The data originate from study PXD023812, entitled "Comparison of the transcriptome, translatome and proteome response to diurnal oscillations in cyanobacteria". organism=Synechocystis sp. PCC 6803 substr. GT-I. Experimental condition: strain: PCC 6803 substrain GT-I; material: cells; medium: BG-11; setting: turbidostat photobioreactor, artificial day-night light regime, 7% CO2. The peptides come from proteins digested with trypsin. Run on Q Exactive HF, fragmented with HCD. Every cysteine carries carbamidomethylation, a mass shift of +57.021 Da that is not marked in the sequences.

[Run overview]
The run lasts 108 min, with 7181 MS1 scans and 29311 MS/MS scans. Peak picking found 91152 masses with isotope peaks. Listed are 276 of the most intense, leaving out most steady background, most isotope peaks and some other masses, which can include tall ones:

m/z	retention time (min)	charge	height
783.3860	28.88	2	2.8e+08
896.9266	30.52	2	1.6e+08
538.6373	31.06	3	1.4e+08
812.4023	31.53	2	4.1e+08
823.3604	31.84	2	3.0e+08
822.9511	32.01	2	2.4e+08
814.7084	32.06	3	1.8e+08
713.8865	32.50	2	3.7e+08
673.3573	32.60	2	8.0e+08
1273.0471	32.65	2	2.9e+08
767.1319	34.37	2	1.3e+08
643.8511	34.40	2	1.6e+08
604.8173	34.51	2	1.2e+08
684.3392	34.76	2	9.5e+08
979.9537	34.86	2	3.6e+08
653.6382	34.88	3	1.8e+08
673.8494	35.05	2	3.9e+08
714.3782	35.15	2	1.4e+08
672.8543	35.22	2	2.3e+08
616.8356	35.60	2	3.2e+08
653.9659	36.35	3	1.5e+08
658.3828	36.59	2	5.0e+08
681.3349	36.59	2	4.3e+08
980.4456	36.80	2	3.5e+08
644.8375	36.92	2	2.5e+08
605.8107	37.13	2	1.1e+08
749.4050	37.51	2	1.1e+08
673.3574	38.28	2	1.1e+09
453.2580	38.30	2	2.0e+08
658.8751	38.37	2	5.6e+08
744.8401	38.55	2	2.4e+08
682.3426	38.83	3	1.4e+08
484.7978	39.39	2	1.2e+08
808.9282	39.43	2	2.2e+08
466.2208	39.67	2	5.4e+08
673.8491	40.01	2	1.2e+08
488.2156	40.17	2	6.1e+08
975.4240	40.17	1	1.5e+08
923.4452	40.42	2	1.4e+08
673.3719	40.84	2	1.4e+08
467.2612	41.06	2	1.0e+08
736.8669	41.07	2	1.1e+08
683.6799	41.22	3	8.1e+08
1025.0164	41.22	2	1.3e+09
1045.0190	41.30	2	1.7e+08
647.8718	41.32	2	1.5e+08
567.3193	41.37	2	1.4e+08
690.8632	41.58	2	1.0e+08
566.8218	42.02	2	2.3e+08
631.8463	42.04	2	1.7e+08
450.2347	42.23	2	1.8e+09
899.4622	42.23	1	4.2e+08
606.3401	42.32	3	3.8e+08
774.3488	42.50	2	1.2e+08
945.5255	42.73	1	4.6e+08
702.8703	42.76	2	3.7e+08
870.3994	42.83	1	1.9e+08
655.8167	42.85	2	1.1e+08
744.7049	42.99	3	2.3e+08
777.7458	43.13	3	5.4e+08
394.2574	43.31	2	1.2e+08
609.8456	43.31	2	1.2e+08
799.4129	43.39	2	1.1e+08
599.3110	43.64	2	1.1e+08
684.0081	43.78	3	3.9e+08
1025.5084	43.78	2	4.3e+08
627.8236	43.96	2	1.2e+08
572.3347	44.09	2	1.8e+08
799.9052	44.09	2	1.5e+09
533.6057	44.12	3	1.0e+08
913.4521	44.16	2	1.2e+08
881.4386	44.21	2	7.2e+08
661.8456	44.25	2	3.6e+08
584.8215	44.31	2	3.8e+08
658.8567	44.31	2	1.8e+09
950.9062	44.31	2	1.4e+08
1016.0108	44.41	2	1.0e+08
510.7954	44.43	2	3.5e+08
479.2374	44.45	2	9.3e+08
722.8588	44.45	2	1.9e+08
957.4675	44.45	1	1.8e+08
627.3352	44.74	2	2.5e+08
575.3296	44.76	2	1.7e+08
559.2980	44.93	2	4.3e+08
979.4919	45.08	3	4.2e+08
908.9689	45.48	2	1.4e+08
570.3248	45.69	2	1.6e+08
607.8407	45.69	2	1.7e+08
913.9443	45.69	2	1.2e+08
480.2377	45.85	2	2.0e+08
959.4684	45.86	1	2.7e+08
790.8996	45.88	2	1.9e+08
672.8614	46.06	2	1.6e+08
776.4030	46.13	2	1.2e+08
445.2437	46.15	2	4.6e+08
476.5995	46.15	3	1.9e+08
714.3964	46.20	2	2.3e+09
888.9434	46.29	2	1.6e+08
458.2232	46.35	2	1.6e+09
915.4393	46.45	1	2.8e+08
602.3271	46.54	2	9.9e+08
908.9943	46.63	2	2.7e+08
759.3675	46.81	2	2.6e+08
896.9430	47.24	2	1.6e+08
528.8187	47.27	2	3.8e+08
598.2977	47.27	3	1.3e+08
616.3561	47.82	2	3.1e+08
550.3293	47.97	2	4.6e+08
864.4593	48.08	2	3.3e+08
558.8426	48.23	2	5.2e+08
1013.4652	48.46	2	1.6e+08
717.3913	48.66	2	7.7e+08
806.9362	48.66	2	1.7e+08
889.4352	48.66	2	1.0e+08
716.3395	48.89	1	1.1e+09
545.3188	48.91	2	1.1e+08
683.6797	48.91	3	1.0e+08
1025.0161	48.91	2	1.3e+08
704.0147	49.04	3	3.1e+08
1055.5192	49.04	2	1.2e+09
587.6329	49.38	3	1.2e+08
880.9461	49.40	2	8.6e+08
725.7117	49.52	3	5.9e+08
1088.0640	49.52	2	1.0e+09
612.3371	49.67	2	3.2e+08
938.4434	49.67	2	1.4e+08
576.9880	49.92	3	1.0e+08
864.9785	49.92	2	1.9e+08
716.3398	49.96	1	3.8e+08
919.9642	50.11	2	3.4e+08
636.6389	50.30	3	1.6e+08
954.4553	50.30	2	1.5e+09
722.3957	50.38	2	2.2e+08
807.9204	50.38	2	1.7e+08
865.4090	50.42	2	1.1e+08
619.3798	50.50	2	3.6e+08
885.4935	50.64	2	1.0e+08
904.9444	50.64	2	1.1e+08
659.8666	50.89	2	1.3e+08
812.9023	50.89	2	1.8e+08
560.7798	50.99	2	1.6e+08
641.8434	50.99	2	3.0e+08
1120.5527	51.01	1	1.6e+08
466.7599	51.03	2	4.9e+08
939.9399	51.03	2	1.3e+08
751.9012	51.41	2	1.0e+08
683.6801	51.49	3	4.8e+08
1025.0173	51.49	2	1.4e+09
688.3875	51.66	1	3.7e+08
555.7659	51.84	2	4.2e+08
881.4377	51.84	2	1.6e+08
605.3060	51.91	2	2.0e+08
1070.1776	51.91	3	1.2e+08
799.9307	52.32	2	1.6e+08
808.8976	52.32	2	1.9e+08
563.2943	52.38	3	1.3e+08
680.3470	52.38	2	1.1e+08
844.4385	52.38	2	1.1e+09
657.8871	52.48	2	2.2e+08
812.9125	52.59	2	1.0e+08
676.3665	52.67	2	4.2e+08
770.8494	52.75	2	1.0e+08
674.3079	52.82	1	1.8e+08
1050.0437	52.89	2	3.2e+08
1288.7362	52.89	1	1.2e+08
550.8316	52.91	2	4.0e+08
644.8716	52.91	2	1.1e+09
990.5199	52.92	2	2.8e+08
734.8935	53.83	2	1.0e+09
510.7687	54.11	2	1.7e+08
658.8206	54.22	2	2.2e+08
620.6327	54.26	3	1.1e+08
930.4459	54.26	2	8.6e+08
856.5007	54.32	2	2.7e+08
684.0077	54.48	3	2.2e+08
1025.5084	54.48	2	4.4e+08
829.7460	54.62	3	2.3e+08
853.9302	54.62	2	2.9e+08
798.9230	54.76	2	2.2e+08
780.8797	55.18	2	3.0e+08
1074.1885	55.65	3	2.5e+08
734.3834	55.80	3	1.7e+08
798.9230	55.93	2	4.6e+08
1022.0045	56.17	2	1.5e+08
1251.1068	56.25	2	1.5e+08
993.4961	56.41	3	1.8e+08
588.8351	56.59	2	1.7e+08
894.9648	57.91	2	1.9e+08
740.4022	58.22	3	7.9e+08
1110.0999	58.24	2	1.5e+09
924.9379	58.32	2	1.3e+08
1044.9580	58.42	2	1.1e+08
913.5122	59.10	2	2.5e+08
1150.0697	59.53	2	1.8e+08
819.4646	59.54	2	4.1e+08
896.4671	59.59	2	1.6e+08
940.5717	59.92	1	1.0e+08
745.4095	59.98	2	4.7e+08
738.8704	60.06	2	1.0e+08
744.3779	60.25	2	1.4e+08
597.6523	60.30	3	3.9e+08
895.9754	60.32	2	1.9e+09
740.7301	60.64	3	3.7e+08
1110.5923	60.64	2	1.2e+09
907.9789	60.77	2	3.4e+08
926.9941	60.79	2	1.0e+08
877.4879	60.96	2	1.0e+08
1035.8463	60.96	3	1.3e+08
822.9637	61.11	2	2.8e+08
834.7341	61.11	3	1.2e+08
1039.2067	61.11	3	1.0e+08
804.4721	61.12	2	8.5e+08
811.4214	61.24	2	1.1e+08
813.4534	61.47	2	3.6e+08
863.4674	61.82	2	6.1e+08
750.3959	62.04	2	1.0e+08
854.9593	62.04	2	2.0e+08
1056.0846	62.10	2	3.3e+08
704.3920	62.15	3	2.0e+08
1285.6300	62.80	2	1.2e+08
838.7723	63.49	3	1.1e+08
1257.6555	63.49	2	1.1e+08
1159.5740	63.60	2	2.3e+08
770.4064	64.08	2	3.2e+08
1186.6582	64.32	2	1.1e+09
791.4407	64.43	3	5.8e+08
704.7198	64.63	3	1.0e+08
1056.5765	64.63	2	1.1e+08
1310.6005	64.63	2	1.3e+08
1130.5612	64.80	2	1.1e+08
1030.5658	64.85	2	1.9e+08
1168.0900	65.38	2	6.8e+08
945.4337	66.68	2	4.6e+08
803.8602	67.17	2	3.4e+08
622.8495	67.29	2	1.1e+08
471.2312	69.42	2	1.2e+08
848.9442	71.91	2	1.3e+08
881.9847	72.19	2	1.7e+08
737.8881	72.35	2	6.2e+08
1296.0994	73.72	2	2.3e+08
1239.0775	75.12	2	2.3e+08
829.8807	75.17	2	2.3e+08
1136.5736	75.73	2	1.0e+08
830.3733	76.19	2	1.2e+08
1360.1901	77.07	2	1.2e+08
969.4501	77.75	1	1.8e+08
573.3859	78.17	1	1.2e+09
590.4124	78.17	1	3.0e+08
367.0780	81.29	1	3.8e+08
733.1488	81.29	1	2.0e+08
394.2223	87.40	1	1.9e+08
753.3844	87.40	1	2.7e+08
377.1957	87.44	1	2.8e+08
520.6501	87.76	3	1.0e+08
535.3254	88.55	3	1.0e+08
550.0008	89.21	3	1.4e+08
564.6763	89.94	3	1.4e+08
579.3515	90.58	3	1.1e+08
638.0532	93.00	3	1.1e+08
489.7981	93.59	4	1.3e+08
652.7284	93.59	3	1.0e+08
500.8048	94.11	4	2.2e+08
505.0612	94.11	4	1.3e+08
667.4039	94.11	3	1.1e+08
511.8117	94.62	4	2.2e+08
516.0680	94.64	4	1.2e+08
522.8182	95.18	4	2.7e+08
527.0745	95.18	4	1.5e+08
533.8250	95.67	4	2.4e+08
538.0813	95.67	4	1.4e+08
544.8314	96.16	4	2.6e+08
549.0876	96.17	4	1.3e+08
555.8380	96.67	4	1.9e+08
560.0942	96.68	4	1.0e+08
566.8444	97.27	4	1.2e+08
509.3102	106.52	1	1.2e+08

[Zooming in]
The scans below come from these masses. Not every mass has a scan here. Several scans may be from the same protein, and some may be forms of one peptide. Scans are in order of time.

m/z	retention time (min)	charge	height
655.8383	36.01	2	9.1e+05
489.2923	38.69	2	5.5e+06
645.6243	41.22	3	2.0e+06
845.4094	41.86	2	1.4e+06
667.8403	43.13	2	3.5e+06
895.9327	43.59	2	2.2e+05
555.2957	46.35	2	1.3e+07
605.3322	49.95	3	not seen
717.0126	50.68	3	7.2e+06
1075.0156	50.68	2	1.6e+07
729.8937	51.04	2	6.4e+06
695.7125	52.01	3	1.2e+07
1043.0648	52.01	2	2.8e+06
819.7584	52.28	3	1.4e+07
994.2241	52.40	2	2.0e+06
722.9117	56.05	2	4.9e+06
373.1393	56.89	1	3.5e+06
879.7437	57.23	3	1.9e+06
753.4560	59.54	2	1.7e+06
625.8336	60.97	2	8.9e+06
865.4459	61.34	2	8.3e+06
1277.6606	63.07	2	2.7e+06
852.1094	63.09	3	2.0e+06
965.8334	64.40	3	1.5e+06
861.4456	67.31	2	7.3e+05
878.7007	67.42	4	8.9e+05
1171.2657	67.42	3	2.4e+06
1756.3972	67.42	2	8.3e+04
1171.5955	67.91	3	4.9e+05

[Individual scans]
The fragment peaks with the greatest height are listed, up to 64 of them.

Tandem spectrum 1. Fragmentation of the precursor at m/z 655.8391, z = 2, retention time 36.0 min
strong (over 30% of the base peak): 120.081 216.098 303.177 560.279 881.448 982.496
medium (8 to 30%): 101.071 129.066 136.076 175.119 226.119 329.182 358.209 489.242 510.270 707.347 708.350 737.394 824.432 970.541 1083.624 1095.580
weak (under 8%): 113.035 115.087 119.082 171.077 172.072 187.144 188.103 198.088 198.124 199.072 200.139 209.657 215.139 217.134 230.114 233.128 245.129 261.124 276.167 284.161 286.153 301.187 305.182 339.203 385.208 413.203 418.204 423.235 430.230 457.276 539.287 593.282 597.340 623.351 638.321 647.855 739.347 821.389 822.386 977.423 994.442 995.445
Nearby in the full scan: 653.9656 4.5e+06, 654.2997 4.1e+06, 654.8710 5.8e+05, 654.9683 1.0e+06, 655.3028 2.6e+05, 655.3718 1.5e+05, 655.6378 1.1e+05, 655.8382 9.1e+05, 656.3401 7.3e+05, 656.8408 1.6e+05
Peptide call: TNLTGSNLSFTR (confidence 0.99)
Ion assignments: imm. F (120.081); y_1+ (175.119); internal-LT-CO (187.144); a_2+ (188.103); b_2-H2O+ (198.088); b_2-NH3+ (199.072); internal-LT (215.139); b_2+ (216.098); y_2+ (276.167); a_3+ (301.187); b_3+ (329.182); b_4-NH3+ (413.203); y_3+ (423.235); b_4+ (430.230); y_4+ (510.270); y_10-H2O++ (539.287); y_5+ (623.351); y_6+ (737.394); y_7+ (824.432); y_8+ (881.448); y_9+ (982.496); y_10+ (1095.580)

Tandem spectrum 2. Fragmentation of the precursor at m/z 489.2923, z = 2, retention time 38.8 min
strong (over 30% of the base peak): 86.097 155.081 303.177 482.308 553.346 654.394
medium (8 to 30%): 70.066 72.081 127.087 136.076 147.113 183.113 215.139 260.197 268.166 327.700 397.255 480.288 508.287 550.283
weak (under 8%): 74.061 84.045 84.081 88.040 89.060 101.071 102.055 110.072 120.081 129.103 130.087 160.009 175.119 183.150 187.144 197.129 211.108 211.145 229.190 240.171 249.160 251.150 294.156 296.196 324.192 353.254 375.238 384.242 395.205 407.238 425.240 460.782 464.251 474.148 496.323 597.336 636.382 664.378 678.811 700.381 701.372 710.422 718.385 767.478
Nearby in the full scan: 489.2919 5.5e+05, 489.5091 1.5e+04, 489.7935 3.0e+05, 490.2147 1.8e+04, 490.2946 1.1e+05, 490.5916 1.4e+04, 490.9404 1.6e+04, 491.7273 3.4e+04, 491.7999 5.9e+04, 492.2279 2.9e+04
Peptide call: (pyro)-QVLTGVHIK (confidence 0.99)
Ion assignments: imm. V (72.081); imm. T (74.061); a_1+ (84.045); imm. K-NH3 (84.081); imm. L/I (86.097); imm. Q (101.071); imm. H (110.072); y_1-H2O+ (129.103); y_1-NH3+ (130.087); y_1+ (147.113); a_2+ (183.113); internal-LT-CO (187.144); internal-LT-H2O (197.129); b_2+ (211.108); internal-LT (215.139); internal-HI (251.150); y_2+ (260.197); internal-GVH (294.156); a_3+ (296.196); b_3+ (324.192); y_6++ (327.700); y_7-H2O++ (375.238); y_7++ (384.242); internal-TGVH (395.205); y_3+ (397.255); b_8-H2O++ (407.238); b_4+ (425.240); b_5-H2O+ (464.251); prec-H2O++ (480.288); y_4+ (496.323); y_5+ (553.346); y_6-H2O+ (636.382); y_6+ (654.394); b_7-H2O+ (700.381); b_7+ (718.385); y_7+ (767.478)
Likely also present: GPIIDPPIR/2 at m/z 489.29, with b_2+ (155.081); y_1+ (175.119); b_3+ (268.166); y_4+ (482.308); y_5+ (597.336); y_6+ (710.422)

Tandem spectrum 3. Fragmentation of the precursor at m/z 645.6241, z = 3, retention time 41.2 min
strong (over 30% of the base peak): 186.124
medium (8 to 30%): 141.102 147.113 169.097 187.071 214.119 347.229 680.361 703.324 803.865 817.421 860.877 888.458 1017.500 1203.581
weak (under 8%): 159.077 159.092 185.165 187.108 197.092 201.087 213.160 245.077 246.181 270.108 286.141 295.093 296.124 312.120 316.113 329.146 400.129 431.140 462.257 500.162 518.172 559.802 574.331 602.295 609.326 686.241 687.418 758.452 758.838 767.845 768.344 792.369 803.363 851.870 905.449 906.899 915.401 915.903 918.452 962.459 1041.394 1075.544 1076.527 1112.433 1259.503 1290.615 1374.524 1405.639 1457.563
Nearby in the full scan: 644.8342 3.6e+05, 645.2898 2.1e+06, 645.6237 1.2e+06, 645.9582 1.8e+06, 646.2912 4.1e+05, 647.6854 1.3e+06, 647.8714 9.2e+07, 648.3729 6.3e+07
Peptide call: NVDAEDSWEAHAFDTVK picked at isotope +1 (confidence 0.99)
Ion assignments: y_1+ (147.113); internal-DA-CO (159.077); imm. W (159.092); a_2+ (186.124); internal-DA (187.071); b_2-NH3+ (197.092); internal-AE (201.087); b_2+ (214.119); internal-ED (245.077); y_2+ (246.181); internal-VDA (286.141); b_3-NH3+ (312.120); internal-DAE (316.113); b_3+ (329.146); y_3+ (347.229); internal-DAED (431.140); y_4+ (462.257); y_10++ (602.295); y_5+ (609.326); y_6+ (680.361); y_12++ (703.324); y_13-H2O++ (758.838); y_13++ (767.845); y_13++ iso1 (768.344); y_14++ (803.363); y_14++ iso1 (803.865); y_7+ (817.421); y_15-H2O++ (851.870); y_15++ (860.877); y_8+ (888.458); y_9+ (1017.500); y_10+ (1203.581); y_11+ (1290.615); y_12+ (1405.639)

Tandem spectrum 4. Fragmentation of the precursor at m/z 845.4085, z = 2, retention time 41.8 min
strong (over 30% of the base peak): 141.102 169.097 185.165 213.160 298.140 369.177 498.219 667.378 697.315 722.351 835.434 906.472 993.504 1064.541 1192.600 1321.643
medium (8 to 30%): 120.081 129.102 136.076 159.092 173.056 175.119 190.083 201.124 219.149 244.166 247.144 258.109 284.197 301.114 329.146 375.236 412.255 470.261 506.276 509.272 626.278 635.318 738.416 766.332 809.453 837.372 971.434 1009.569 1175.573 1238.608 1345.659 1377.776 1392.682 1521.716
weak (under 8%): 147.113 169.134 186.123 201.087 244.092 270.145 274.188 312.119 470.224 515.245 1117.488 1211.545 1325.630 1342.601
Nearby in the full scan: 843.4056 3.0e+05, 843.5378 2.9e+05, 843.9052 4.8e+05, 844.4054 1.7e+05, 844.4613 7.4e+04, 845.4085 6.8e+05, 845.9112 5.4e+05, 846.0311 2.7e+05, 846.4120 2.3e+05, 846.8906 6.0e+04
Peptide call: (+26)-AAEAEQASALSEMTVR (confidence 0.90)
Ion assignments: a_2+ (141.102); b_2+ (169.097); y_1+ (175.119); internal-AE (201.087); internal-LS (201.124); internal-EQ (258.109); a_3+ (270.145); y_2+ (274.188); b_3+ (298.140); internal-AEQ (329.146); b_4+ (369.177); y_3+ (375.236); a_5+ (470.224); b_5+ (498.219); y_4+ (506.276); b_6+ (626.278); y_5+ (635.318); b_7+ (697.315); y_6+ (722.351); b_8-H2O+ (766.332); y_7+ (835.434); b_9-H2O+ (837.372); y_8+ (906.472); y_9+ (993.504); y_10+ (1064.541); y_11-NH3+ (1175.573); y_11+ (1192.600); y_12+ (1321.643); y_13+ (1392.682); y_14+ (1521.716)

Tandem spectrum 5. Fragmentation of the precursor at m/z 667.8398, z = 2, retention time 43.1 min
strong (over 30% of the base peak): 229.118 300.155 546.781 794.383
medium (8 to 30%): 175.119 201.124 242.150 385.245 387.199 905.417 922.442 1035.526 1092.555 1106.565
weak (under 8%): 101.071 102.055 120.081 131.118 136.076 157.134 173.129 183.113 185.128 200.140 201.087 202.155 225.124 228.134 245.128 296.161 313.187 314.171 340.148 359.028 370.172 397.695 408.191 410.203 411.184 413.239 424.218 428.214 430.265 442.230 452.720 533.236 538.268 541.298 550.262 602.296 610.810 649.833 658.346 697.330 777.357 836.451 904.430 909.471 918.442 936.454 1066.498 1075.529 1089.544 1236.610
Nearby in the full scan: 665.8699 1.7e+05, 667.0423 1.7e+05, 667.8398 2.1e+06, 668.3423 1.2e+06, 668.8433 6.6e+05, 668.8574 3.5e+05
Peptide call: VEALQPFYPDR (confidence 0.99)
Ion assignments: imm. Q (101.071); imm. E (102.055); imm. F (120.081); imm. Y (136.076); internal-AL-CO (157.134); y_1+ (175.119); internal-AL (185.128); internal-EA (201.087); a_2+ (201.124); b_2+ (229.118); internal-LQ (242.150); internal-PF (245.128); internal-EAL-H2O (296.161); b_3+ (300.155); internal-ALQ (313.187); internal-EAL (314.171); y_3-NH3+ (370.172); a_4+ (385.245); y_3+ (387.199); y_6++ (397.695); internal-PFY (408.191); b_4+ (413.239); internal-EALQ (442.230); y_7-H2O++ (452.720); y_4-NH3+ (533.236); b_5+ (541.298); y_4+ (550.262); y_5+ (697.330); y_6-NH3+ (777.357); y_6+ (794.383); y_7-H2O+ (904.430); y_7-NH3+ (905.417); y_7+ (922.442); y_8+ (1035.526); y_9-NH3+ (1089.544); y_9+ (1106.565)

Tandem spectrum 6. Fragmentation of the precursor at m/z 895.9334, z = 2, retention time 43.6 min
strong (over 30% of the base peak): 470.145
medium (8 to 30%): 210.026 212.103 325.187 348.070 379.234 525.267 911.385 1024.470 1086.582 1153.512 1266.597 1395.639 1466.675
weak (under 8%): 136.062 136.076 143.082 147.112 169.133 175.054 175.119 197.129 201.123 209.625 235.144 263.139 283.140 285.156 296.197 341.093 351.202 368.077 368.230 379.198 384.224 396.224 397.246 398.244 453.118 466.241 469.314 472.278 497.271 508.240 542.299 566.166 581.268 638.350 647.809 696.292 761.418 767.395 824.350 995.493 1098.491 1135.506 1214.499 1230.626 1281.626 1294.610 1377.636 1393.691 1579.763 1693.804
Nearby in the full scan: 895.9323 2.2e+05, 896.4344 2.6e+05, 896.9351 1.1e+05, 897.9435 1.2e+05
Peptide call: PNLAEIELSQDDYQR (confidence 0.99)
Ion assignments: imm. Y (136.076); y_1+ (175.119); b_2+ (212.103); b_3+ (325.187); a_4+ (368.230); b_4-NH3+ (379.198); b_4+ (396.224); y_3+ (466.241); a_5+ (497.271); b_5-NH3+ (508.240); b_5+ (525.267); y_4+ (581.268); b_6+ (638.350); y_5+ (696.292); b_7+ (767.395); y_6+ (824.350); y_7+ (911.385); y_8+ (1024.470); y_9-H2O+ (1135.506); y_9+ (1153.512); y_10+ (1266.597); y_11-H2O+ (1377.636); y_11+ (1395.639); y_12+ (1466.675); y_13+ (1579.763); y_14+ (1693.804)

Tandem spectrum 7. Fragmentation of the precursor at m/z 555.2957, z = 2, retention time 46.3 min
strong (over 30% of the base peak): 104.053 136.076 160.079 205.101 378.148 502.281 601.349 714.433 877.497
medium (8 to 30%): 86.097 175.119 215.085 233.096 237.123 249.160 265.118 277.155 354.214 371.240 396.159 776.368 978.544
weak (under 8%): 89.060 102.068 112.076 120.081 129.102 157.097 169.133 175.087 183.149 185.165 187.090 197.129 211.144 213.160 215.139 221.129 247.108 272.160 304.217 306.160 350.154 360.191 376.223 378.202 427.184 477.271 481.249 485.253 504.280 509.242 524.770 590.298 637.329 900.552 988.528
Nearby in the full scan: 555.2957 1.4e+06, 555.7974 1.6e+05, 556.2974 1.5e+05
Peptide call: MTYLVMPVR (confidence 0.99)
Ion assignments: imm. L/I (86.097); imm. M (104.053); imm. Y (136.076); internal-PV-CO (169.133); y_1+ (175.119); internal-LV-CO (185.165); internal-PV (197.129); a_2+ (205.101); internal-LV (213.160); b_2-H2O+ (215.085); b_2+ (233.096); internal-TY-CO (237.123); internal-TY-H2O (247.108); internal-YL-CO (249.160); internal-TY (265.118); internal-YL (277.155); y_3-NH3+ (354.214); internal-TYL-H2O (360.191); y_3+ (371.240); internal-YLV (376.223); b_3-H2O+ (378.148); internal-TYL (378.202); b_3+ (396.159); internal-TYLV (477.271); a_4+ (481.249); y_4-NH3+ (485.253); y_4+ (502.281); b_4+ (509.242); b_5-H2O+ (590.298); y_5+ (601.349); y_6+ (714.433); y_7+ (877.497); y_8+ (978.544)

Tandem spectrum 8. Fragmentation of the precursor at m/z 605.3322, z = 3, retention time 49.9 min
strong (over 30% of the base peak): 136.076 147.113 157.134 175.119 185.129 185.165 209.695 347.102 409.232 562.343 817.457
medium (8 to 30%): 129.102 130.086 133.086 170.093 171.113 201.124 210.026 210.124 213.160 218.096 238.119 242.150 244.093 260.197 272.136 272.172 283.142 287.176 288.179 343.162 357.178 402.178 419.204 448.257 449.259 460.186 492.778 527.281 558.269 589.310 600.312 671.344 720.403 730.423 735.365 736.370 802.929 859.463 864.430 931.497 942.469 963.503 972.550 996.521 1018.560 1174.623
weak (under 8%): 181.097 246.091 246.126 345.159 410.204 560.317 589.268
Peptide call: ALGADVISGVNPGQQFIK (confidence 0.99)
Ion assignments: y_1-H2O+ (129.102); y_1-NH3+ (130.086); y_1+ (147.113); a_2+ (157.134); b_2+ (185.129); b_3+ (242.150); internal-GAD (244.093); y_2+ (260.197); internal-PGQ (283.142); internal-GADV (343.162); internal-LGAD (357.178); y_7++ (409.232); b_5-H2O+ (410.204); b_6+ (527.281); internal-PGQQF (558.269); y_6+ (720.403); y_7+ (817.457); y_8+ (931.497); y_11+ (1174.623)

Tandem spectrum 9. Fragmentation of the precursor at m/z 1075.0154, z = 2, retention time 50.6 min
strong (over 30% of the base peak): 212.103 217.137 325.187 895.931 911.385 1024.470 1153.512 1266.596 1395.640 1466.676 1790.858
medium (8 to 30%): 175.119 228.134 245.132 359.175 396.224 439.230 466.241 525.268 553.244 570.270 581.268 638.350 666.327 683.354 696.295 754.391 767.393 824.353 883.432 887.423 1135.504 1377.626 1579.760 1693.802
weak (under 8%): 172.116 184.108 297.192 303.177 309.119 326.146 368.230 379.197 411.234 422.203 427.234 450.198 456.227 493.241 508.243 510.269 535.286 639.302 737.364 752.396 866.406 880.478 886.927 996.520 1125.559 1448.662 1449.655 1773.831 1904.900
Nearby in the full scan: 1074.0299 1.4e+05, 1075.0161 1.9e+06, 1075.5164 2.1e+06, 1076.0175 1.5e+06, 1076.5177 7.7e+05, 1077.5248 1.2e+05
Compared with scan 6, the neutral mass is about 358.16 Da heavier. The peaks in common include scan 6's y_7+, y_8+, y_9+, y_10+, y_11+, y_12+, y_13+ and y_14+. Moved by the same mass: scan 6's b_2+ to 570.270 (b_5+ here), b_3+ to 683.354 (b_6+ here), b_4+ to 754.391 (b_7+ here), b_5+ to 883.432 (b_8+ here), b_6+ to 996.520 (b_9+ here).
Peptide call: MLNPNLAEIELSQDDYQR (confidence 0.99)
Ion assignments: y_1+ (175.119); internal-NP-CO (184.108); internal-NP (212.103); a_2+ (217.137); internal-LN (228.134); b_2+ (245.132); y_2+ (303.177); internal-LNP (325.187); internal-NPN (326.146); b_3+ (359.175); internal-PNLA (396.224); internal-LNPN (439.230); b_4+ (456.227); y_3+ (466.241); internal-PNLAE (525.268); b_5-NH3+ (553.244); b_5+ (570.270); y_4+ (581.268); internal-PNLAEI (638.350); b_6-NH3+ (666.327); b_6+ (683.354); y_5+ (696.295); b_7-NH3+ (737.364); b_7+ (754.391); y_6+ (824.353); b_8-NH3+ (866.406); b_8+ (883.432); y_15-H2O++ (886.927); y_15-NH3++ (887.423); y_15++ (895.931); y_7+ (911.385); b_9+ (996.520); y_8+ (1024.470); b_10+ (1125.559); y_9-H2O+ (1135.504); y_9+ (1153.512); y_10+ (1266.596); y_11-H2O+ (1377.626); y_11+ (1395.640); y_12-H2O+ (1448.662); y_12-NH3+ (1449.655); y_12+ (1466.676); y_13+ (1579.760); y_14+ (1693.802); y_15-NH3+ (1773.831); y_15+ (1790.858); y_16+ (1904.900)

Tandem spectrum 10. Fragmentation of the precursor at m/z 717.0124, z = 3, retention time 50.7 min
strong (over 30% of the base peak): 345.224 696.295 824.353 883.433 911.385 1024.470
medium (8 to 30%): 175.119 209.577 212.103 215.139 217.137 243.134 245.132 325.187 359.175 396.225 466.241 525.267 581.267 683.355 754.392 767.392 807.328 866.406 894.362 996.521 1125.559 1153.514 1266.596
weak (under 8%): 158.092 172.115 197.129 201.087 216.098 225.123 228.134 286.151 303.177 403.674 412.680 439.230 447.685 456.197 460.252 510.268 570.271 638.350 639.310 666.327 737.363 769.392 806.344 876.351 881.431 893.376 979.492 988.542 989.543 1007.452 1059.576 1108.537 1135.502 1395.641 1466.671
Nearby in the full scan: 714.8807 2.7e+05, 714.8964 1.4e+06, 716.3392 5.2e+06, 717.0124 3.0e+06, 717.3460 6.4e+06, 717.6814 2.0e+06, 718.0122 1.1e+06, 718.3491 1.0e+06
Same neutral mass as scan 9, in a different charge state and at about the same time. Recurring here: scan 9's y_5+, y_6+, y_7+, y_8+, y_9+, y_10+, y_11+ and y_12+.
Peptide call: MLNPNLAEIELSQDDYQR (confidence 0.99)
Ion assignments: y_1-NH3+ (158.092); y_1+ (175.119); internal-AE (201.087); internal-NP (212.103); internal-EI-CO (215.139); internal-SQ (216.098); a_2+ (217.137); internal-EI-H2O (225.123); internal-LN (228.134); internal-EI (243.134); b_2+ (245.132); y_2-NH3+ (286.151); y_2+ (303.177); internal-LNP (325.187); b_3+ (359.175); internal-PNLA (396.225); y_6-H2O++ (403.674); y_6++ (412.680); internal-LNPN (439.230); y_7-NH3++ (447.685); y_7++ (456.197); y_3+ (466.241); internal-PNLAE (525.267); b_5+ (570.271); y_4+ (581.267); internal-PNLAEI (638.350); b_6-NH3+ (666.327); b_6+ (683.355); y_5+ (696.295); b_7-NH3+ (737.363); b_7+ (754.392); y_6-H2O+ (806.344); y_6-NH3+ (807.328); y_6+ (824.353); b_8-NH3+ (866.406); b_8+ (883.433); y_7-H2O+ (893.376); y_7-NH3+ (894.362); y_7+ (911.385); b_9-NH3+ (979.492); b_9+ (996.521); y_8-NH3+ (1007.452); y_8+ (1024.470); b_10-NH3+ (1108.537); b_10+ (1125.559); y_9-H2O+ (1135.502); y_9+ (1153.514); y_10+ (1266.596); y_11+ (1395.641); y_12+ (1466.671)

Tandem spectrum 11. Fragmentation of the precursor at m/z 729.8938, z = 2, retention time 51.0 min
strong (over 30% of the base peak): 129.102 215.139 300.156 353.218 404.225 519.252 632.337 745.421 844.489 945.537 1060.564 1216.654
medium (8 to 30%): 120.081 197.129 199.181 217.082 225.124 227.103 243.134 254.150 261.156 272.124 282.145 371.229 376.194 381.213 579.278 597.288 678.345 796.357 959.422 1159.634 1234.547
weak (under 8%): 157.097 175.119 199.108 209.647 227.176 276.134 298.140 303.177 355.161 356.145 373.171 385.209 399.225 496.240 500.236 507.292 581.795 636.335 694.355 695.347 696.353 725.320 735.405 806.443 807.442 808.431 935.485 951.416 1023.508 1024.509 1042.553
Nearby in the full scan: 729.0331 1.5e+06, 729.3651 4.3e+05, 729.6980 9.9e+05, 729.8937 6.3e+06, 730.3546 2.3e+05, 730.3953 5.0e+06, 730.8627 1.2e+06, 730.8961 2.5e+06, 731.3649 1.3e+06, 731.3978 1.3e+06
Peptide call: ELGVDTVLIDTAGR (confidence 0.99)
Ion assignments: internal-GV-CO (129.102); internal-GV (157.097); y_1+ (175.119); internal-LI-CO (199.181); a_2+ (215.139); internal-DT (217.082); b_2-H2O+ (225.124); internal-LI (227.176); b_2+ (243.134); internal-GVD (272.124); b_3-H2O+ (282.145); b_3+ (300.156); y_3+ (303.177); a_4+ (371.229); internal-GVDT (373.171); b_4-H2O+ (381.213); internal-LGVD (385.209); b_4+ (399.225); y_4+ (404.225); b_5-H2O+ (496.240); y_5+ (519.252); b_6-H2O+ (597.288); y_6+ (632.337); b_7-H2O+ (696.353); y_7+ (745.421); y_8+ (844.489); y_9+ (945.537); y_10-H2O+ (1042.553); y_10+ (1060.564); y_11+ (1159.634); y_12+ (1216.654)

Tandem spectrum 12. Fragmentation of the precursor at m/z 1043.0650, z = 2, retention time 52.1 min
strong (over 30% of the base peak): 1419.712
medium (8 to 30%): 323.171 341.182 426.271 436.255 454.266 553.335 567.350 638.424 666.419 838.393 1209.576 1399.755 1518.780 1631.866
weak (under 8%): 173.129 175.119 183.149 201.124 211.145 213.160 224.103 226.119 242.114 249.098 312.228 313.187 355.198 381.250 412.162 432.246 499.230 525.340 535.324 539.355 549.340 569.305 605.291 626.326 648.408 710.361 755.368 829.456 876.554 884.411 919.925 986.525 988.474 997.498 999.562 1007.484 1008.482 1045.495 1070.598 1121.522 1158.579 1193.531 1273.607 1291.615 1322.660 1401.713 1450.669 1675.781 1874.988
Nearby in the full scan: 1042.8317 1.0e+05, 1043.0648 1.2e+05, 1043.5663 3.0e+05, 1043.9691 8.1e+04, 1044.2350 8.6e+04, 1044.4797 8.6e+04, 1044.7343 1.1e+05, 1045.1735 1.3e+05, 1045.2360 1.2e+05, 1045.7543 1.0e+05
Peptide call: IPGSVLVPLPDIEEGHGIDK (confidence 0.99)
Ion assignments: a_2+ (183.149); b_2+ (211.145); internal-VL (213.160); internal-PGS-H2O (224.103); internal-PGS (242.114); internal-VLV (312.228); internal-PGSV (341.182); b_4+ (355.198); a_5+ (426.271); y_4+ (432.246); b_5-H2O+ (436.255); b_5+ (454.266); a_6+ (539.355); b_6-H2O+ (549.340); internal-PGSVLV (553.335); b_6+ (567.350); y_5+ (569.305); y_11++ (605.291); y_6+ (626.326); a_7+ (638.424); b_7-H2O+ (648.408); b_7+ (666.419); y_13++ (710.361); y_7+ (755.368); b_9+ (876.554); y_8+ (884.411); y_19++ (986.525); y_9+ (997.498); y_11+ (1209.576); y_12+ (1322.660); y_13-H2O+ (1401.713); y_13+ (1419.712); y_14+ (1518.780); y_15+ (1631.866); y_18+ (1874.988)

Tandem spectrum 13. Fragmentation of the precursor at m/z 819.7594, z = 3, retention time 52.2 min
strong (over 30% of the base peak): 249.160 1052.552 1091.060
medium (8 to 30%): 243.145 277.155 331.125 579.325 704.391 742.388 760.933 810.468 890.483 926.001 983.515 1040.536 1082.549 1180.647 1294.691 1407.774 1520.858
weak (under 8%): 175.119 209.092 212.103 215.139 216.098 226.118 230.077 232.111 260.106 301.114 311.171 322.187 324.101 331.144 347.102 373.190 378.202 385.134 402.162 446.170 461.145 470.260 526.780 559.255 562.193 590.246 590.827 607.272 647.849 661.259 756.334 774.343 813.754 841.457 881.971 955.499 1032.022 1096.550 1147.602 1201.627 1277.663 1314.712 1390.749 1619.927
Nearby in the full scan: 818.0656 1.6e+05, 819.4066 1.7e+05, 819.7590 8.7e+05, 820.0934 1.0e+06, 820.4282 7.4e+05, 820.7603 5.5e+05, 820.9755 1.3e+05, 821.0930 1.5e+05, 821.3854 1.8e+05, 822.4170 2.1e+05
Peptide call: YLTNDACVLLNKPNVYGSIFR (confidence 0.99)
Ion assignments: y_1+ (175.119); internal-PN (212.103); internal-LT (215.139); internal-TN (216.098); internal-ND (230.077); internal-CV-CO (232.111); internal-NK (243.145); a_2+ (249.160); internal-CV (260.106); b_2+ (277.155); internal-NDA (301.114); internal-PNV (311.171); y_2+ (322.187); internal-TND (331.125); internal-ACV (331.144); internal-DAC (347.102); internal-CVL (373.190); b_3+ (378.202); internal-TNDA (402.162); internal-DACV (446.170); internal-NDAC (461.145); y_9++ (526.780); y_5+ (579.325); b_5-NH3+ (590.246); y_10++ (590.827); b_5+ (607.272); y_11++ (647.849); y_12++ (704.391); y_6+ (742.388); y_13++ (760.933); y_14++ (810.468); prec-H2O+++ (813.754); y_7+ (841.457); y_15-NH3++ (881.971); y_15++ (890.483); y_16++ (926.001); y_8+ (955.499); y_17++ (983.515); y_18-NH3++ (1032.022); y_18++ (1040.536); y_9+ (1052.552); y_19-NH3++ (1082.549); y_19++ (1091.060); y_20++ (1147.602); y_10+ (1180.647); y_11-NH3+ (1277.663); y_11+ (1294.691); y_12-NH3+ (1390.749); y_12+ (1407.774); y_13+ (1520.858); y_14+ (1619.927)

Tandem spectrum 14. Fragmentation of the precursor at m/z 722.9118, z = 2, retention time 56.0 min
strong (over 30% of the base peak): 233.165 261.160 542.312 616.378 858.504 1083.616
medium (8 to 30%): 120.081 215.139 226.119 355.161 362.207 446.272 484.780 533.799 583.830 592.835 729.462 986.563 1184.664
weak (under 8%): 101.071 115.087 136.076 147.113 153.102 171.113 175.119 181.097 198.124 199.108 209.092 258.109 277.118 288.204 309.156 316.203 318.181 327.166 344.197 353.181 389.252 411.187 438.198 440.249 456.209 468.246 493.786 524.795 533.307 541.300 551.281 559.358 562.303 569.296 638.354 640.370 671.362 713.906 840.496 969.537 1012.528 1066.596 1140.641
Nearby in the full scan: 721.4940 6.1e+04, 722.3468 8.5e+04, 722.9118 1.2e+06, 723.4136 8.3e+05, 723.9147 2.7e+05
Peptide call: FLTPQELGLGTLR (confidence 0.99)
Ion assignments: imm. Q (101.071); imm. F (120.081); internal-LG (171.113); y_1+ (175.119); internal-TP-H2O (181.097); internal-PQ-CO (198.124); internal-TP (199.108); internal-LT (215.139); internal-PQ (226.119); a_2+ (233.165); internal-QE (258.109); b_2+ (261.160); y_2+ (288.204); internal-TPQ-H2O (309.156); internal-TPQ (327.166); b_3-H2O+ (344.197); internal-PQE (355.161); b_3+ (362.207); y_3+ (389.252); internal-LTPQ (440.249); y_4+ (446.272); internal-TPQE (456.209); internal-PQEL (468.246); y_9-H2O++ (484.780); y_9++ (493.786); y_10-H2O++ (533.307); y_10-NH3++ (533.799); y_10++ (542.312); y_5+ (559.358); y_11-H2O++ (583.830); y_11++ (592.835); y_6+ (616.378); internal-PQELGL (638.354); y_12-H2O++ (640.370); prec-H2O++ (713.906); y_7+ (729.462); y_8-H2O+ (840.496); y_8+ (858.504); y_9-NH3+ (969.537); y_9+ (986.563); y_10-NH3+ (1066.596); y_10+ (1083.616); y_11+ (1184.664)

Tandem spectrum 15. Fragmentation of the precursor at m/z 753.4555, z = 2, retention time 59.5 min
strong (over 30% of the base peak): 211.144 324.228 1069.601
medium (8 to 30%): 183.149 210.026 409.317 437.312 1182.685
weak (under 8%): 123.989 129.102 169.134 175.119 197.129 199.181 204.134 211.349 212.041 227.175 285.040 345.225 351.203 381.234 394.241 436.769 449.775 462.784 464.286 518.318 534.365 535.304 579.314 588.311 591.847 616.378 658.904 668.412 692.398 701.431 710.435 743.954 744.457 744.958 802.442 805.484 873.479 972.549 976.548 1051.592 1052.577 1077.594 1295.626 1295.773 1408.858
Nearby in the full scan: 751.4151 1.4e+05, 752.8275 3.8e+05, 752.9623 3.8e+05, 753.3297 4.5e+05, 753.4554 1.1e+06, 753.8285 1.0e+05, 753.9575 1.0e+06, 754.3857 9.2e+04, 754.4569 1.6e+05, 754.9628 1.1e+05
Peptide call: PLLLPVATLNEGLR (confidence 0.99)
Ion assignments: internal-PV-CO (169.134); y_1+ (175.119); a_2+ (183.149); internal-PV (197.129); internal-LL-CO (199.181); b_2+ (211.144); internal-LL (227.175); b_3+ (324.228); y_3+ (345.225); a_4+ (409.317); b_4+ (437.312); b_5+ (534.365); y_10++ (535.304); y_5+ (588.311); y_11++ (591.847); prec-H2O++ (744.457); prec-H2O++ iso1 (744.958); y_7+ (802.442); y_8+ (873.479); y_9+ (972.549); y_10-H2O+ (1051.592); y_10-NH3+ (1052.577); y_10+ (1069.601); y_11+ (1182.685); y_12+ (1295.773); y_13+ (1408.858)

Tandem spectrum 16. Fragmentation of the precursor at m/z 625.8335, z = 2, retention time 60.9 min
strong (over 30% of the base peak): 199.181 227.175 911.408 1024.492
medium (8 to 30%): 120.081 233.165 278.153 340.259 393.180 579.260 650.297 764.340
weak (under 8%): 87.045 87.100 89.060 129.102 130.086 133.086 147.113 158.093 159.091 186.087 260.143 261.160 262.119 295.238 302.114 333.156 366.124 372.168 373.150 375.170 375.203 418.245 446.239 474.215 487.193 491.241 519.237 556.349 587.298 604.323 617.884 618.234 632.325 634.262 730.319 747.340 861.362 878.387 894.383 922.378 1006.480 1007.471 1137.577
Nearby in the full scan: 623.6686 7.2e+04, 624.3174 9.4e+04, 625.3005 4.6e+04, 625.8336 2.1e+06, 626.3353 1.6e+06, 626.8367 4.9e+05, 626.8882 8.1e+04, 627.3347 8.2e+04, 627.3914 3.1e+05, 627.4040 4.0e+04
Peptide call: LLLFNAWDMK (confidence 0.99)
Ion assignments: imm. F (120.081); y_1-H2O+ (129.102); y_1-NH3+ (130.086); y_1+ (147.113); internal-NA-CO (158.093); imm. W (159.091); internal-NA (186.087); a_2+ (199.181); b_2+ (227.175); internal-LF-CO (233.165); y_2-H2O+ (260.143); internal-LF (261.160); internal-FN (262.119); y_2+ (278.153); internal-WD (302.114); internal-FNA (333.156); b_3+ (340.259); internal-NAW (372.168); internal-AWD (373.150); y_3-H2O+ (375.170); internal-LFN (375.203); y_3+ (393.180); internal-LFNA (446.239); internal-NAWD (487.193); internal-FNAW (519.237); y_4+ (579.260); y_5+ (650.297); y_6+ (764.340); y_7-NH3+ (894.383); y_7+ (911.408); y_8-H2O+ (1006.480); y_8-NH3+ (1007.471); y_8+ (1024.492); y_9+ (1137.577)

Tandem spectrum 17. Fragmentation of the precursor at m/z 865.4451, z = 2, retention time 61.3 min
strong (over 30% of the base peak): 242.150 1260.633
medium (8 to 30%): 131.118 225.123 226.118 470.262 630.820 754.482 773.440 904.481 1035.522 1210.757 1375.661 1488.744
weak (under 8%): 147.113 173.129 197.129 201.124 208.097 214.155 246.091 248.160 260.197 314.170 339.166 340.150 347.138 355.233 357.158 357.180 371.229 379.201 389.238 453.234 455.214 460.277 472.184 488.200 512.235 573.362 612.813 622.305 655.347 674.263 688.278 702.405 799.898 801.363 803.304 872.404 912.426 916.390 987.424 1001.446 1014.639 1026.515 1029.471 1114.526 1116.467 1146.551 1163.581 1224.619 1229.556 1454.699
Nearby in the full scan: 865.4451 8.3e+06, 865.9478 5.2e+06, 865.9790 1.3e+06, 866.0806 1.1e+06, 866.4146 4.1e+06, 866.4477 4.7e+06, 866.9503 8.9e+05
Peptide call: LQIDPQMMAELAEIK (confidence 0.99)
Ion assignments: y_1+ (147.113); a_2+ (214.155); b_2-NH3+ (225.123); internal-PQ (226.118); b_2+ (242.150); y_2+ (260.197); internal-AEL (314.170); b_3+ (355.233); internal-PQM (357.158); internal-QID (357.180); y_3-H2O+ (371.229); y_3+ (389.238); b_4-NH3+ (453.234); y_4+ (460.277); b_4+ (470.262); internal-DPQM (472.184); internal-PQMM (488.200); y_5+ (573.362); y_11-NH3++ (622.305); y_11++ (630.820); internal-PQMMAE (688.278); y_6+ (702.405); y_7+ (773.440); y_14-H2O++ (799.898); y_8+ (904.481); y_9+ (1035.522); y_10-NH3+ (1146.551); y_10+ (1163.581); y_11+ (1260.633); y_12+ (1375.661); y_13+ (1488.744)

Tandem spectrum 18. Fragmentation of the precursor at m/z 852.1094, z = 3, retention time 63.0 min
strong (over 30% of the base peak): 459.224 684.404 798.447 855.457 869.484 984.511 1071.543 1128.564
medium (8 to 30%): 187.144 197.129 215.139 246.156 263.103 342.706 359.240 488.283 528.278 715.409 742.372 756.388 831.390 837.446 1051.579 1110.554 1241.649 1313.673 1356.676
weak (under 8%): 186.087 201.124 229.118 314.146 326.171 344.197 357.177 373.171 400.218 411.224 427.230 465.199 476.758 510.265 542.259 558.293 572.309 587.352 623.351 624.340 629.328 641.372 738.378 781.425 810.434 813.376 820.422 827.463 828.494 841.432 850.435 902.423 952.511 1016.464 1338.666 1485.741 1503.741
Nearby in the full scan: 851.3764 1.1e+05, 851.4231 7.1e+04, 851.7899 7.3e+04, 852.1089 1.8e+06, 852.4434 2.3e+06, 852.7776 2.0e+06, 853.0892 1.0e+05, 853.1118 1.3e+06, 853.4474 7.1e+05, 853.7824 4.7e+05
Peptide call: TLGQQIDVPVFDLGSDANPVEIAR (confidence 0.99)
Ion assignments: internal-GQ (186.087); a_2+ (187.144); b_2-H2O+ (197.129); internal-ID-CO (201.124); b_2+ (215.139); internal-ID (229.118); y_2+ (246.156); internal-FD (263.103); internal-GQQ (314.146); internal-PVE (326.171); y_6++ (342.706); internal-PVF (344.197); internal-QID (357.177); y_3+ (359.240); internal-DLGS (373.171); b_4+ (400.218); internal-DVPV (411.224); internal-LGQQ (427.230); internal-PVFD (459.224); y_4+ (488.283); b_5-H2O+ (510.265); b_5+ (528.278); internal-PVFDL (572.309); y_5+ (587.352); b_6-H2O+ (623.351); b_6-NH3+ (624.340); internal-PVFDLG (629.328); y_6+ (684.404); b_7-H2O+ (738.378); b_7+ (756.388); y_7-NH3+ (781.425); y_7+ (798.447); a_8+ (827.463); b_8-H2O+ (837.446); y_16-H2O++ (841.432); y_16++ (850.435); b_8+ (855.457); y_8+ (869.484); b_9+ (952.511); y_9+ (984.511); b_10+ (1051.579); y_10+ (1071.543); y_11-H2O+ (1110.554); y_11+ (1128.564); y_12+ (1241.649); b_12+ (1313.673); y_13-H2O+ (1338.666); y_13+ (1356.676); y_14-H2O+ (1485.741); y_14+ (1503.741)

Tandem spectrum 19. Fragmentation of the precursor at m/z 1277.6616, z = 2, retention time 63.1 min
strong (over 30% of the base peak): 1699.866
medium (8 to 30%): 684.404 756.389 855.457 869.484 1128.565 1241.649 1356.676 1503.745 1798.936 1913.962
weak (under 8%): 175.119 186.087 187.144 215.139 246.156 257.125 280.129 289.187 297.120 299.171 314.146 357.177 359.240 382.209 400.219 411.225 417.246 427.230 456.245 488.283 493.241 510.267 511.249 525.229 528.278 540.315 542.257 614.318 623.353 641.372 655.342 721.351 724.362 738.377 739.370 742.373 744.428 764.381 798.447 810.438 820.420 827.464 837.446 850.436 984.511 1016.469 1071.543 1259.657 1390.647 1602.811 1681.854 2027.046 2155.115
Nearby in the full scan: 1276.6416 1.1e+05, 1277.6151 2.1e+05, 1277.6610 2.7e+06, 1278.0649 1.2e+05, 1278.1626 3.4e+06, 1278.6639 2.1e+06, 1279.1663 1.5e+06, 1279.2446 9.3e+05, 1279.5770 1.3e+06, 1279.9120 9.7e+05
Same neutral mass as scan 18, at another charge and at about the same time. Recurring here: scan 18's y_8+, y_9+, y_10+, y_11+, y_12+, y_13+, y_14+ and y_16++.
Peptide call: TLGQQIDVPVFDLGSDANPVEIAR (confidence 0.99)
Ion assignments: y_1+ (175.119); internal-GQ (186.087); a_2+ (187.144); b_2+ (215.139); y_2+ (246.156); internal-QQ (257.125); internal-LGQ (299.171); internal-GQQ (314.146); internal-QID (357.177); y_3+ (359.240); b_4-H2O+ (382.209); b_4+ (400.219); internal-DVPV (411.225); internal-LGQQ (427.230); internal-QIDV (456.245); y_4+ (488.283); b_5-H2O+ (510.267); b_5-NH3+ (511.249); b_5+ (528.278); b_6-H2O+ (623.353); y_6+ (684.404); b_7-H2O+ (738.377); b_7+ (756.389); y_7+ (798.447); a_8+ (827.464); b_8-H2O+ (837.446); y_16++ (850.436); b_8+ (855.457); y_8+ (869.484); y_9+ (984.511); y_10+ (1071.543); y_11+ (1128.565); y_12+ (1241.649); y_13+ (1356.676); y_14+ (1503.745); y_15+ (1602.811); y_16-H2O+ (1681.854); y_16+ (1699.866); y_17+ (1798.936); y_18+ (1913.962); y_19+ (2027.046); y_20+ (2155.115)

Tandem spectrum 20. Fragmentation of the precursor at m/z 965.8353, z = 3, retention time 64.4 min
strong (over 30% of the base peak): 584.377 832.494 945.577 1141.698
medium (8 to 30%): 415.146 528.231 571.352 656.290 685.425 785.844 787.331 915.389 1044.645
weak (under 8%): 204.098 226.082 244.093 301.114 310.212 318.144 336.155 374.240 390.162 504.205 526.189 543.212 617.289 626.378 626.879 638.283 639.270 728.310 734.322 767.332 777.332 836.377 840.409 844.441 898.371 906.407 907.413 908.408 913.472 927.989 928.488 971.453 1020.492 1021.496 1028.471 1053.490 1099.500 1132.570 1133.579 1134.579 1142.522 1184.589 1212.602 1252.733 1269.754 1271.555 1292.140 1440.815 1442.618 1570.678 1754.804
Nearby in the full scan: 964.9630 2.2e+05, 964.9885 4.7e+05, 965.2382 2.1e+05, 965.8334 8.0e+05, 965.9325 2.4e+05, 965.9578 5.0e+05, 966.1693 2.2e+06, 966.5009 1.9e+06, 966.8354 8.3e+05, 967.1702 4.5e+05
Peptide call: ALPSN(deam)DIQMQLNEGNQPVIFTPLGGLK (confidence 0.75); alternatively ALPSNDIQ(deam)MQLNEGNQPVIFTPLGGLK (confidence 0.15)
The site of the modification is ambiguous.
Ion assignments for the leading candidate: internal-NE-H2O (226.082); internal-NE (244.093); internal-NEG (301.114); internal-PVI (310.212); y_4+ (374.240); internal-PSN(deam)D (415.146); internal-PSN(deam)DI (528.231); y_11++ (571.352); y_6+ (584.377); y_12-H2O++ (626.378); y_12-H2O++ iso1 (626.879); internal-PSN(deam)DIQ (656.290); y_7+ (685.425); y_8+ (832.494); b_8+ (840.409); y_9+ (945.577); b_9+ (971.453); y_10+ (1044.645); b_10+ (1099.500); y_11+ (1141.698); b_11+ (1212.602); y_12-NH3+ (1252.733); y_12+ (1269.754); y_14+ (1440.815); b_16+ (1754.804)

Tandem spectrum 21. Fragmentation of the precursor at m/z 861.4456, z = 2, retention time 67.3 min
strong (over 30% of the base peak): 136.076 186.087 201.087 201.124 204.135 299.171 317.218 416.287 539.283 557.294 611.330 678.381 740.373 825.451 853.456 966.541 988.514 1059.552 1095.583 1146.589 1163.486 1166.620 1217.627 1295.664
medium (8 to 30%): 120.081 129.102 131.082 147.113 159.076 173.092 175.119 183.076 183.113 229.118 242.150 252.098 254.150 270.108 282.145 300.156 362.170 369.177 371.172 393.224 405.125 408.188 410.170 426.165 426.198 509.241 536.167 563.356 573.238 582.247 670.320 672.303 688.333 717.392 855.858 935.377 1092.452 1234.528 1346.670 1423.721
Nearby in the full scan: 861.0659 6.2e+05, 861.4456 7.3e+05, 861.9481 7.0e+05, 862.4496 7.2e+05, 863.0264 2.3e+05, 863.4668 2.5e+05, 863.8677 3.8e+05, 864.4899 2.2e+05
Peptide call: ANLQEAELIEAFFAR (confidence 0.99)
Ion assignments: imm. F (120.081); y_1+ (175.119); b_2+ (186.087); b_3-NH3+ (282.145); b_3+ (299.171); y_3+ (393.224); y_5+ (611.330); y_6+ (740.373); y_7+ (853.456); y_8+ (966.541); y_9+ (1095.583); y_10+ (1166.620); y_11+ (1295.664); y_12+ (1423.721)
Likely also present: EVASGLMSSDDAAEASAYFDFVIGK/3 at m/z 860.73, with y_1+ (147.113); y_2+ (204.135); b_2+ (229.118); b_3+ (300.156); y_3+ (317.218); y_4+ (416.287); b_6+ (557.294); y_5+ (563.356); y_6+ (678.381); b_7+ (688.333); y_7+ (825.451); y_8+ (988.514); y_9+ (1059.552); b_11+ (1092.452); y_10+ (1146.589); b_12+ (1163.486); y_11+ (1217.627); b_13+ (1234.528); y_12+ (1346.670)

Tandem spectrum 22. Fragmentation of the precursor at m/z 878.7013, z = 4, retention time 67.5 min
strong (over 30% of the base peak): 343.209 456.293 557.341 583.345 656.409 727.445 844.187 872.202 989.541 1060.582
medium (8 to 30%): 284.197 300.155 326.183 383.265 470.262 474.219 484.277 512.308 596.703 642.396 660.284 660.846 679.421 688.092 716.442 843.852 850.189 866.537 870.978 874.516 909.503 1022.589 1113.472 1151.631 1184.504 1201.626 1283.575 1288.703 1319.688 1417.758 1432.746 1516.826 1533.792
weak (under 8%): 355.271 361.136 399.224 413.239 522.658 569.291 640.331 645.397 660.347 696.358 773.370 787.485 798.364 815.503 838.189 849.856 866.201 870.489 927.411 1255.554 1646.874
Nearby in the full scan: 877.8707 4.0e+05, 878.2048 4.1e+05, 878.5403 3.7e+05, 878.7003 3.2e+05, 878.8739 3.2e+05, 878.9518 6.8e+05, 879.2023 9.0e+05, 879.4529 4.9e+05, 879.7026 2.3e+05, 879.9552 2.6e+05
Peptide call: LAVVEAPTQIENDEGEAVITGSDLADFAVTIPAR (confidence 0.99)
Ion assignments: b_3+ (284.197); internal-VEA (300.155); y_3-NH3+ (326.183); y_3+ (343.209); a_4+ (355.271); internal-TGSD (361.136); b_4+ (383.265); internal-AVVE (399.224); internal-EAVI (413.239); y_4+ (456.293); b_5+ (512.308); y_5+ (557.341); internal-PTQIE (569.291); b_6+ (583.345); y_6+ (656.409); y_7+ (727.445); y_8+ (874.516); b_9+ (909.503); y_9+ (989.541); b_10+ (1022.589); y_10+ (1060.582); b_11+ (1151.631); y_14+ (1432.746); y_15+ (1533.792); y_16+ (1646.874)

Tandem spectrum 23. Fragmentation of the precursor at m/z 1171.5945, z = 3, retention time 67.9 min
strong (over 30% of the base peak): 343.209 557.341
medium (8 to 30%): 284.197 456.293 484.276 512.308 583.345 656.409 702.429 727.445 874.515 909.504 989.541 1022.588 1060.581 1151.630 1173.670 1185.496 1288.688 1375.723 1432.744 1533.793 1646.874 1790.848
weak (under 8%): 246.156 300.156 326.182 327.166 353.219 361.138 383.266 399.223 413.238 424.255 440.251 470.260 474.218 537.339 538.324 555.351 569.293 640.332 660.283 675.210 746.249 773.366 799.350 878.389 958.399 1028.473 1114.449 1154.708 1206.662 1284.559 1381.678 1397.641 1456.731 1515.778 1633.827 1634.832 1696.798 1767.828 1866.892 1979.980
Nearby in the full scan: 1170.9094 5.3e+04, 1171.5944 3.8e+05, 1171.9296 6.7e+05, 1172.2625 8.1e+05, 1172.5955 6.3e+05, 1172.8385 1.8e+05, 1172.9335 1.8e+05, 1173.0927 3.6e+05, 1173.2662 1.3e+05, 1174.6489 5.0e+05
Relative to scan 22, this peptide measures about 0.99 Da heavier. Shared peaks include scan 22's y_6+, y_7+, y_8+, y_9+, y_10+, y_14+, y_15+ and y_16+.
Peptide call: LAVVEAPTQIEN(deam)DEGEAVITGSDLADFAVTIPAR (confidence 0.95)
Ion assignments: y_2+ (246.156); b_3+ (284.197); internal-VEA (300.156); y_3-NH3+ (326.182); internal-PTQ (327.166); y_3+ (343.209); internal-TGSD (361.138); b_4+ (383.266); internal-AVVE (399.223); internal-EAVI (413.238); internal-PTQI (440.251); y_4+ (456.293); b_5+ (512.308); a_6+ (555.351); y_5+ (557.341); internal-PTQIE (569.293); b_6+ (583.345); y_6+ (656.409); y_7+ (727.445); y_8+ (874.515); b_9+ (909.504); y_9+ (989.541); b_10+ (1022.588); y_10+ (1060.581); b_11+ (1151.630); y_11+ (1173.670); y_12+ (1288.688); y_13+ (1375.723); b_13+ (1381.678); y_14+ (1432.744); y_15-H2O+ (1515.778); y_15+ (1533.793); y_16+ (1646.874); b_16+ (1696.798); b_17+ (1767.828); b_18+ (1866.892); b_19+ (1979.980)

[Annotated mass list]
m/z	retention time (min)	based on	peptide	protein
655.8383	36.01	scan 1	TNLTGSNLSFTR	slr1819
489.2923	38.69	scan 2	(pyro)-QVLTGVHIK	dnaN
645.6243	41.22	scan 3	NVDAEDSWEAHAFDTVK picked at isotope +1	frdA
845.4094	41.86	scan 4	(+26)-AAEAEQASALSEMTVR	moeB
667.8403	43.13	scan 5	VEALQPFYPDR	ffh
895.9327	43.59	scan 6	PNLAEIELSQDDYQR	moeB
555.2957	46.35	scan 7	MTYLVMPVR	dnaN
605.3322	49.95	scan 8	ALGADVISGVNPGQQFIK	ffh
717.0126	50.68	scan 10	MLNPNLAEIELSQDDYQR	moeB
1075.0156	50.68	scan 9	MLNPNLAEIELSQDDYQR	moeB
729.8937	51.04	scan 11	ELGVDTVLIDTAGR	ffh
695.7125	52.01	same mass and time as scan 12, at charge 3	IPGSVLVPLPDIEEGHGIDK	moeB
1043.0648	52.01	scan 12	IPGSVLVPLPDIEEGHGIDK	moeB
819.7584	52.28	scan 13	YLTNDACVLLNKPNVYGSIFR	moeB
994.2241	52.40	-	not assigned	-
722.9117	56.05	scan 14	FLTPQELGLGTLR	Sll0149 protein (P74452)
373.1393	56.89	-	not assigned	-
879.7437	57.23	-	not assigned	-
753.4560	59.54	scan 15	PLLLPVATLNEGLR	dnaN
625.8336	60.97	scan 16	LLLFNAWDMK	moeB
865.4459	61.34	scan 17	LQIDPQMMAELAEIK	ffh
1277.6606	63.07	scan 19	TLGQQIDVPVFDLGSDANPVEIAR	ffh
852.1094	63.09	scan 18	TLGQQIDVPVFDLGSDANPVEIAR	ffh
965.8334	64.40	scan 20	ALPSN(deam)DIQMQLNEGNQPVIFTPLGGLK (site uncertain)	dnaN
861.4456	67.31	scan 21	ANLQEAELIEAFFAR	slr1819
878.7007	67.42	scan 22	LAVVEAPTQIENDEGEAVITGSDLADFAVTIPAR	dnaN
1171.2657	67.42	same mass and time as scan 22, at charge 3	LAVVEAPTQIENDEGEAVITGSDLADFAVTIPAR	dnaN
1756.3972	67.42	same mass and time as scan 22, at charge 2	LAVVEAPTQIENDEGEAVITGSDLADFAVTIPAR	dnaN
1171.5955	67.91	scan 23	LAVVEAPTQIEN(deam)DEGEAVITGSDLADFAVTIPAR	dnaN

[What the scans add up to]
- Scans 1 and 21: 2 peptides of Uncharacterized protein slr1819 (slr1819, P73709). These scans cover residues 251-262 and 276-290 of its 331 residues.
- Scans 2, 7, 15, 20, 22 and 23: 5 peptides of Beta sliding clamp (dnaN, P72856). These scans cover residues 134-147, 160-168, 184-217 and 353-388 of its 391 residues.
- Scans 4, 6, 9, 10, 12, 13 and 16: 6 peptides of Probable adenylyltransferase/sulfurtransferase MoeZ (moeB, P74344). These scans cover residues 1-18, 143-163, 231-240, 272-287 and 316-335 of its 392 residues.
- Scans 5, 8, 11, 17, 18 and 19: 5 peptides of Signal recognition particle protein (ffh, P74214). These scans cover residues 59-76, 149-172, 180-208 and 278-288 of its 482 residues.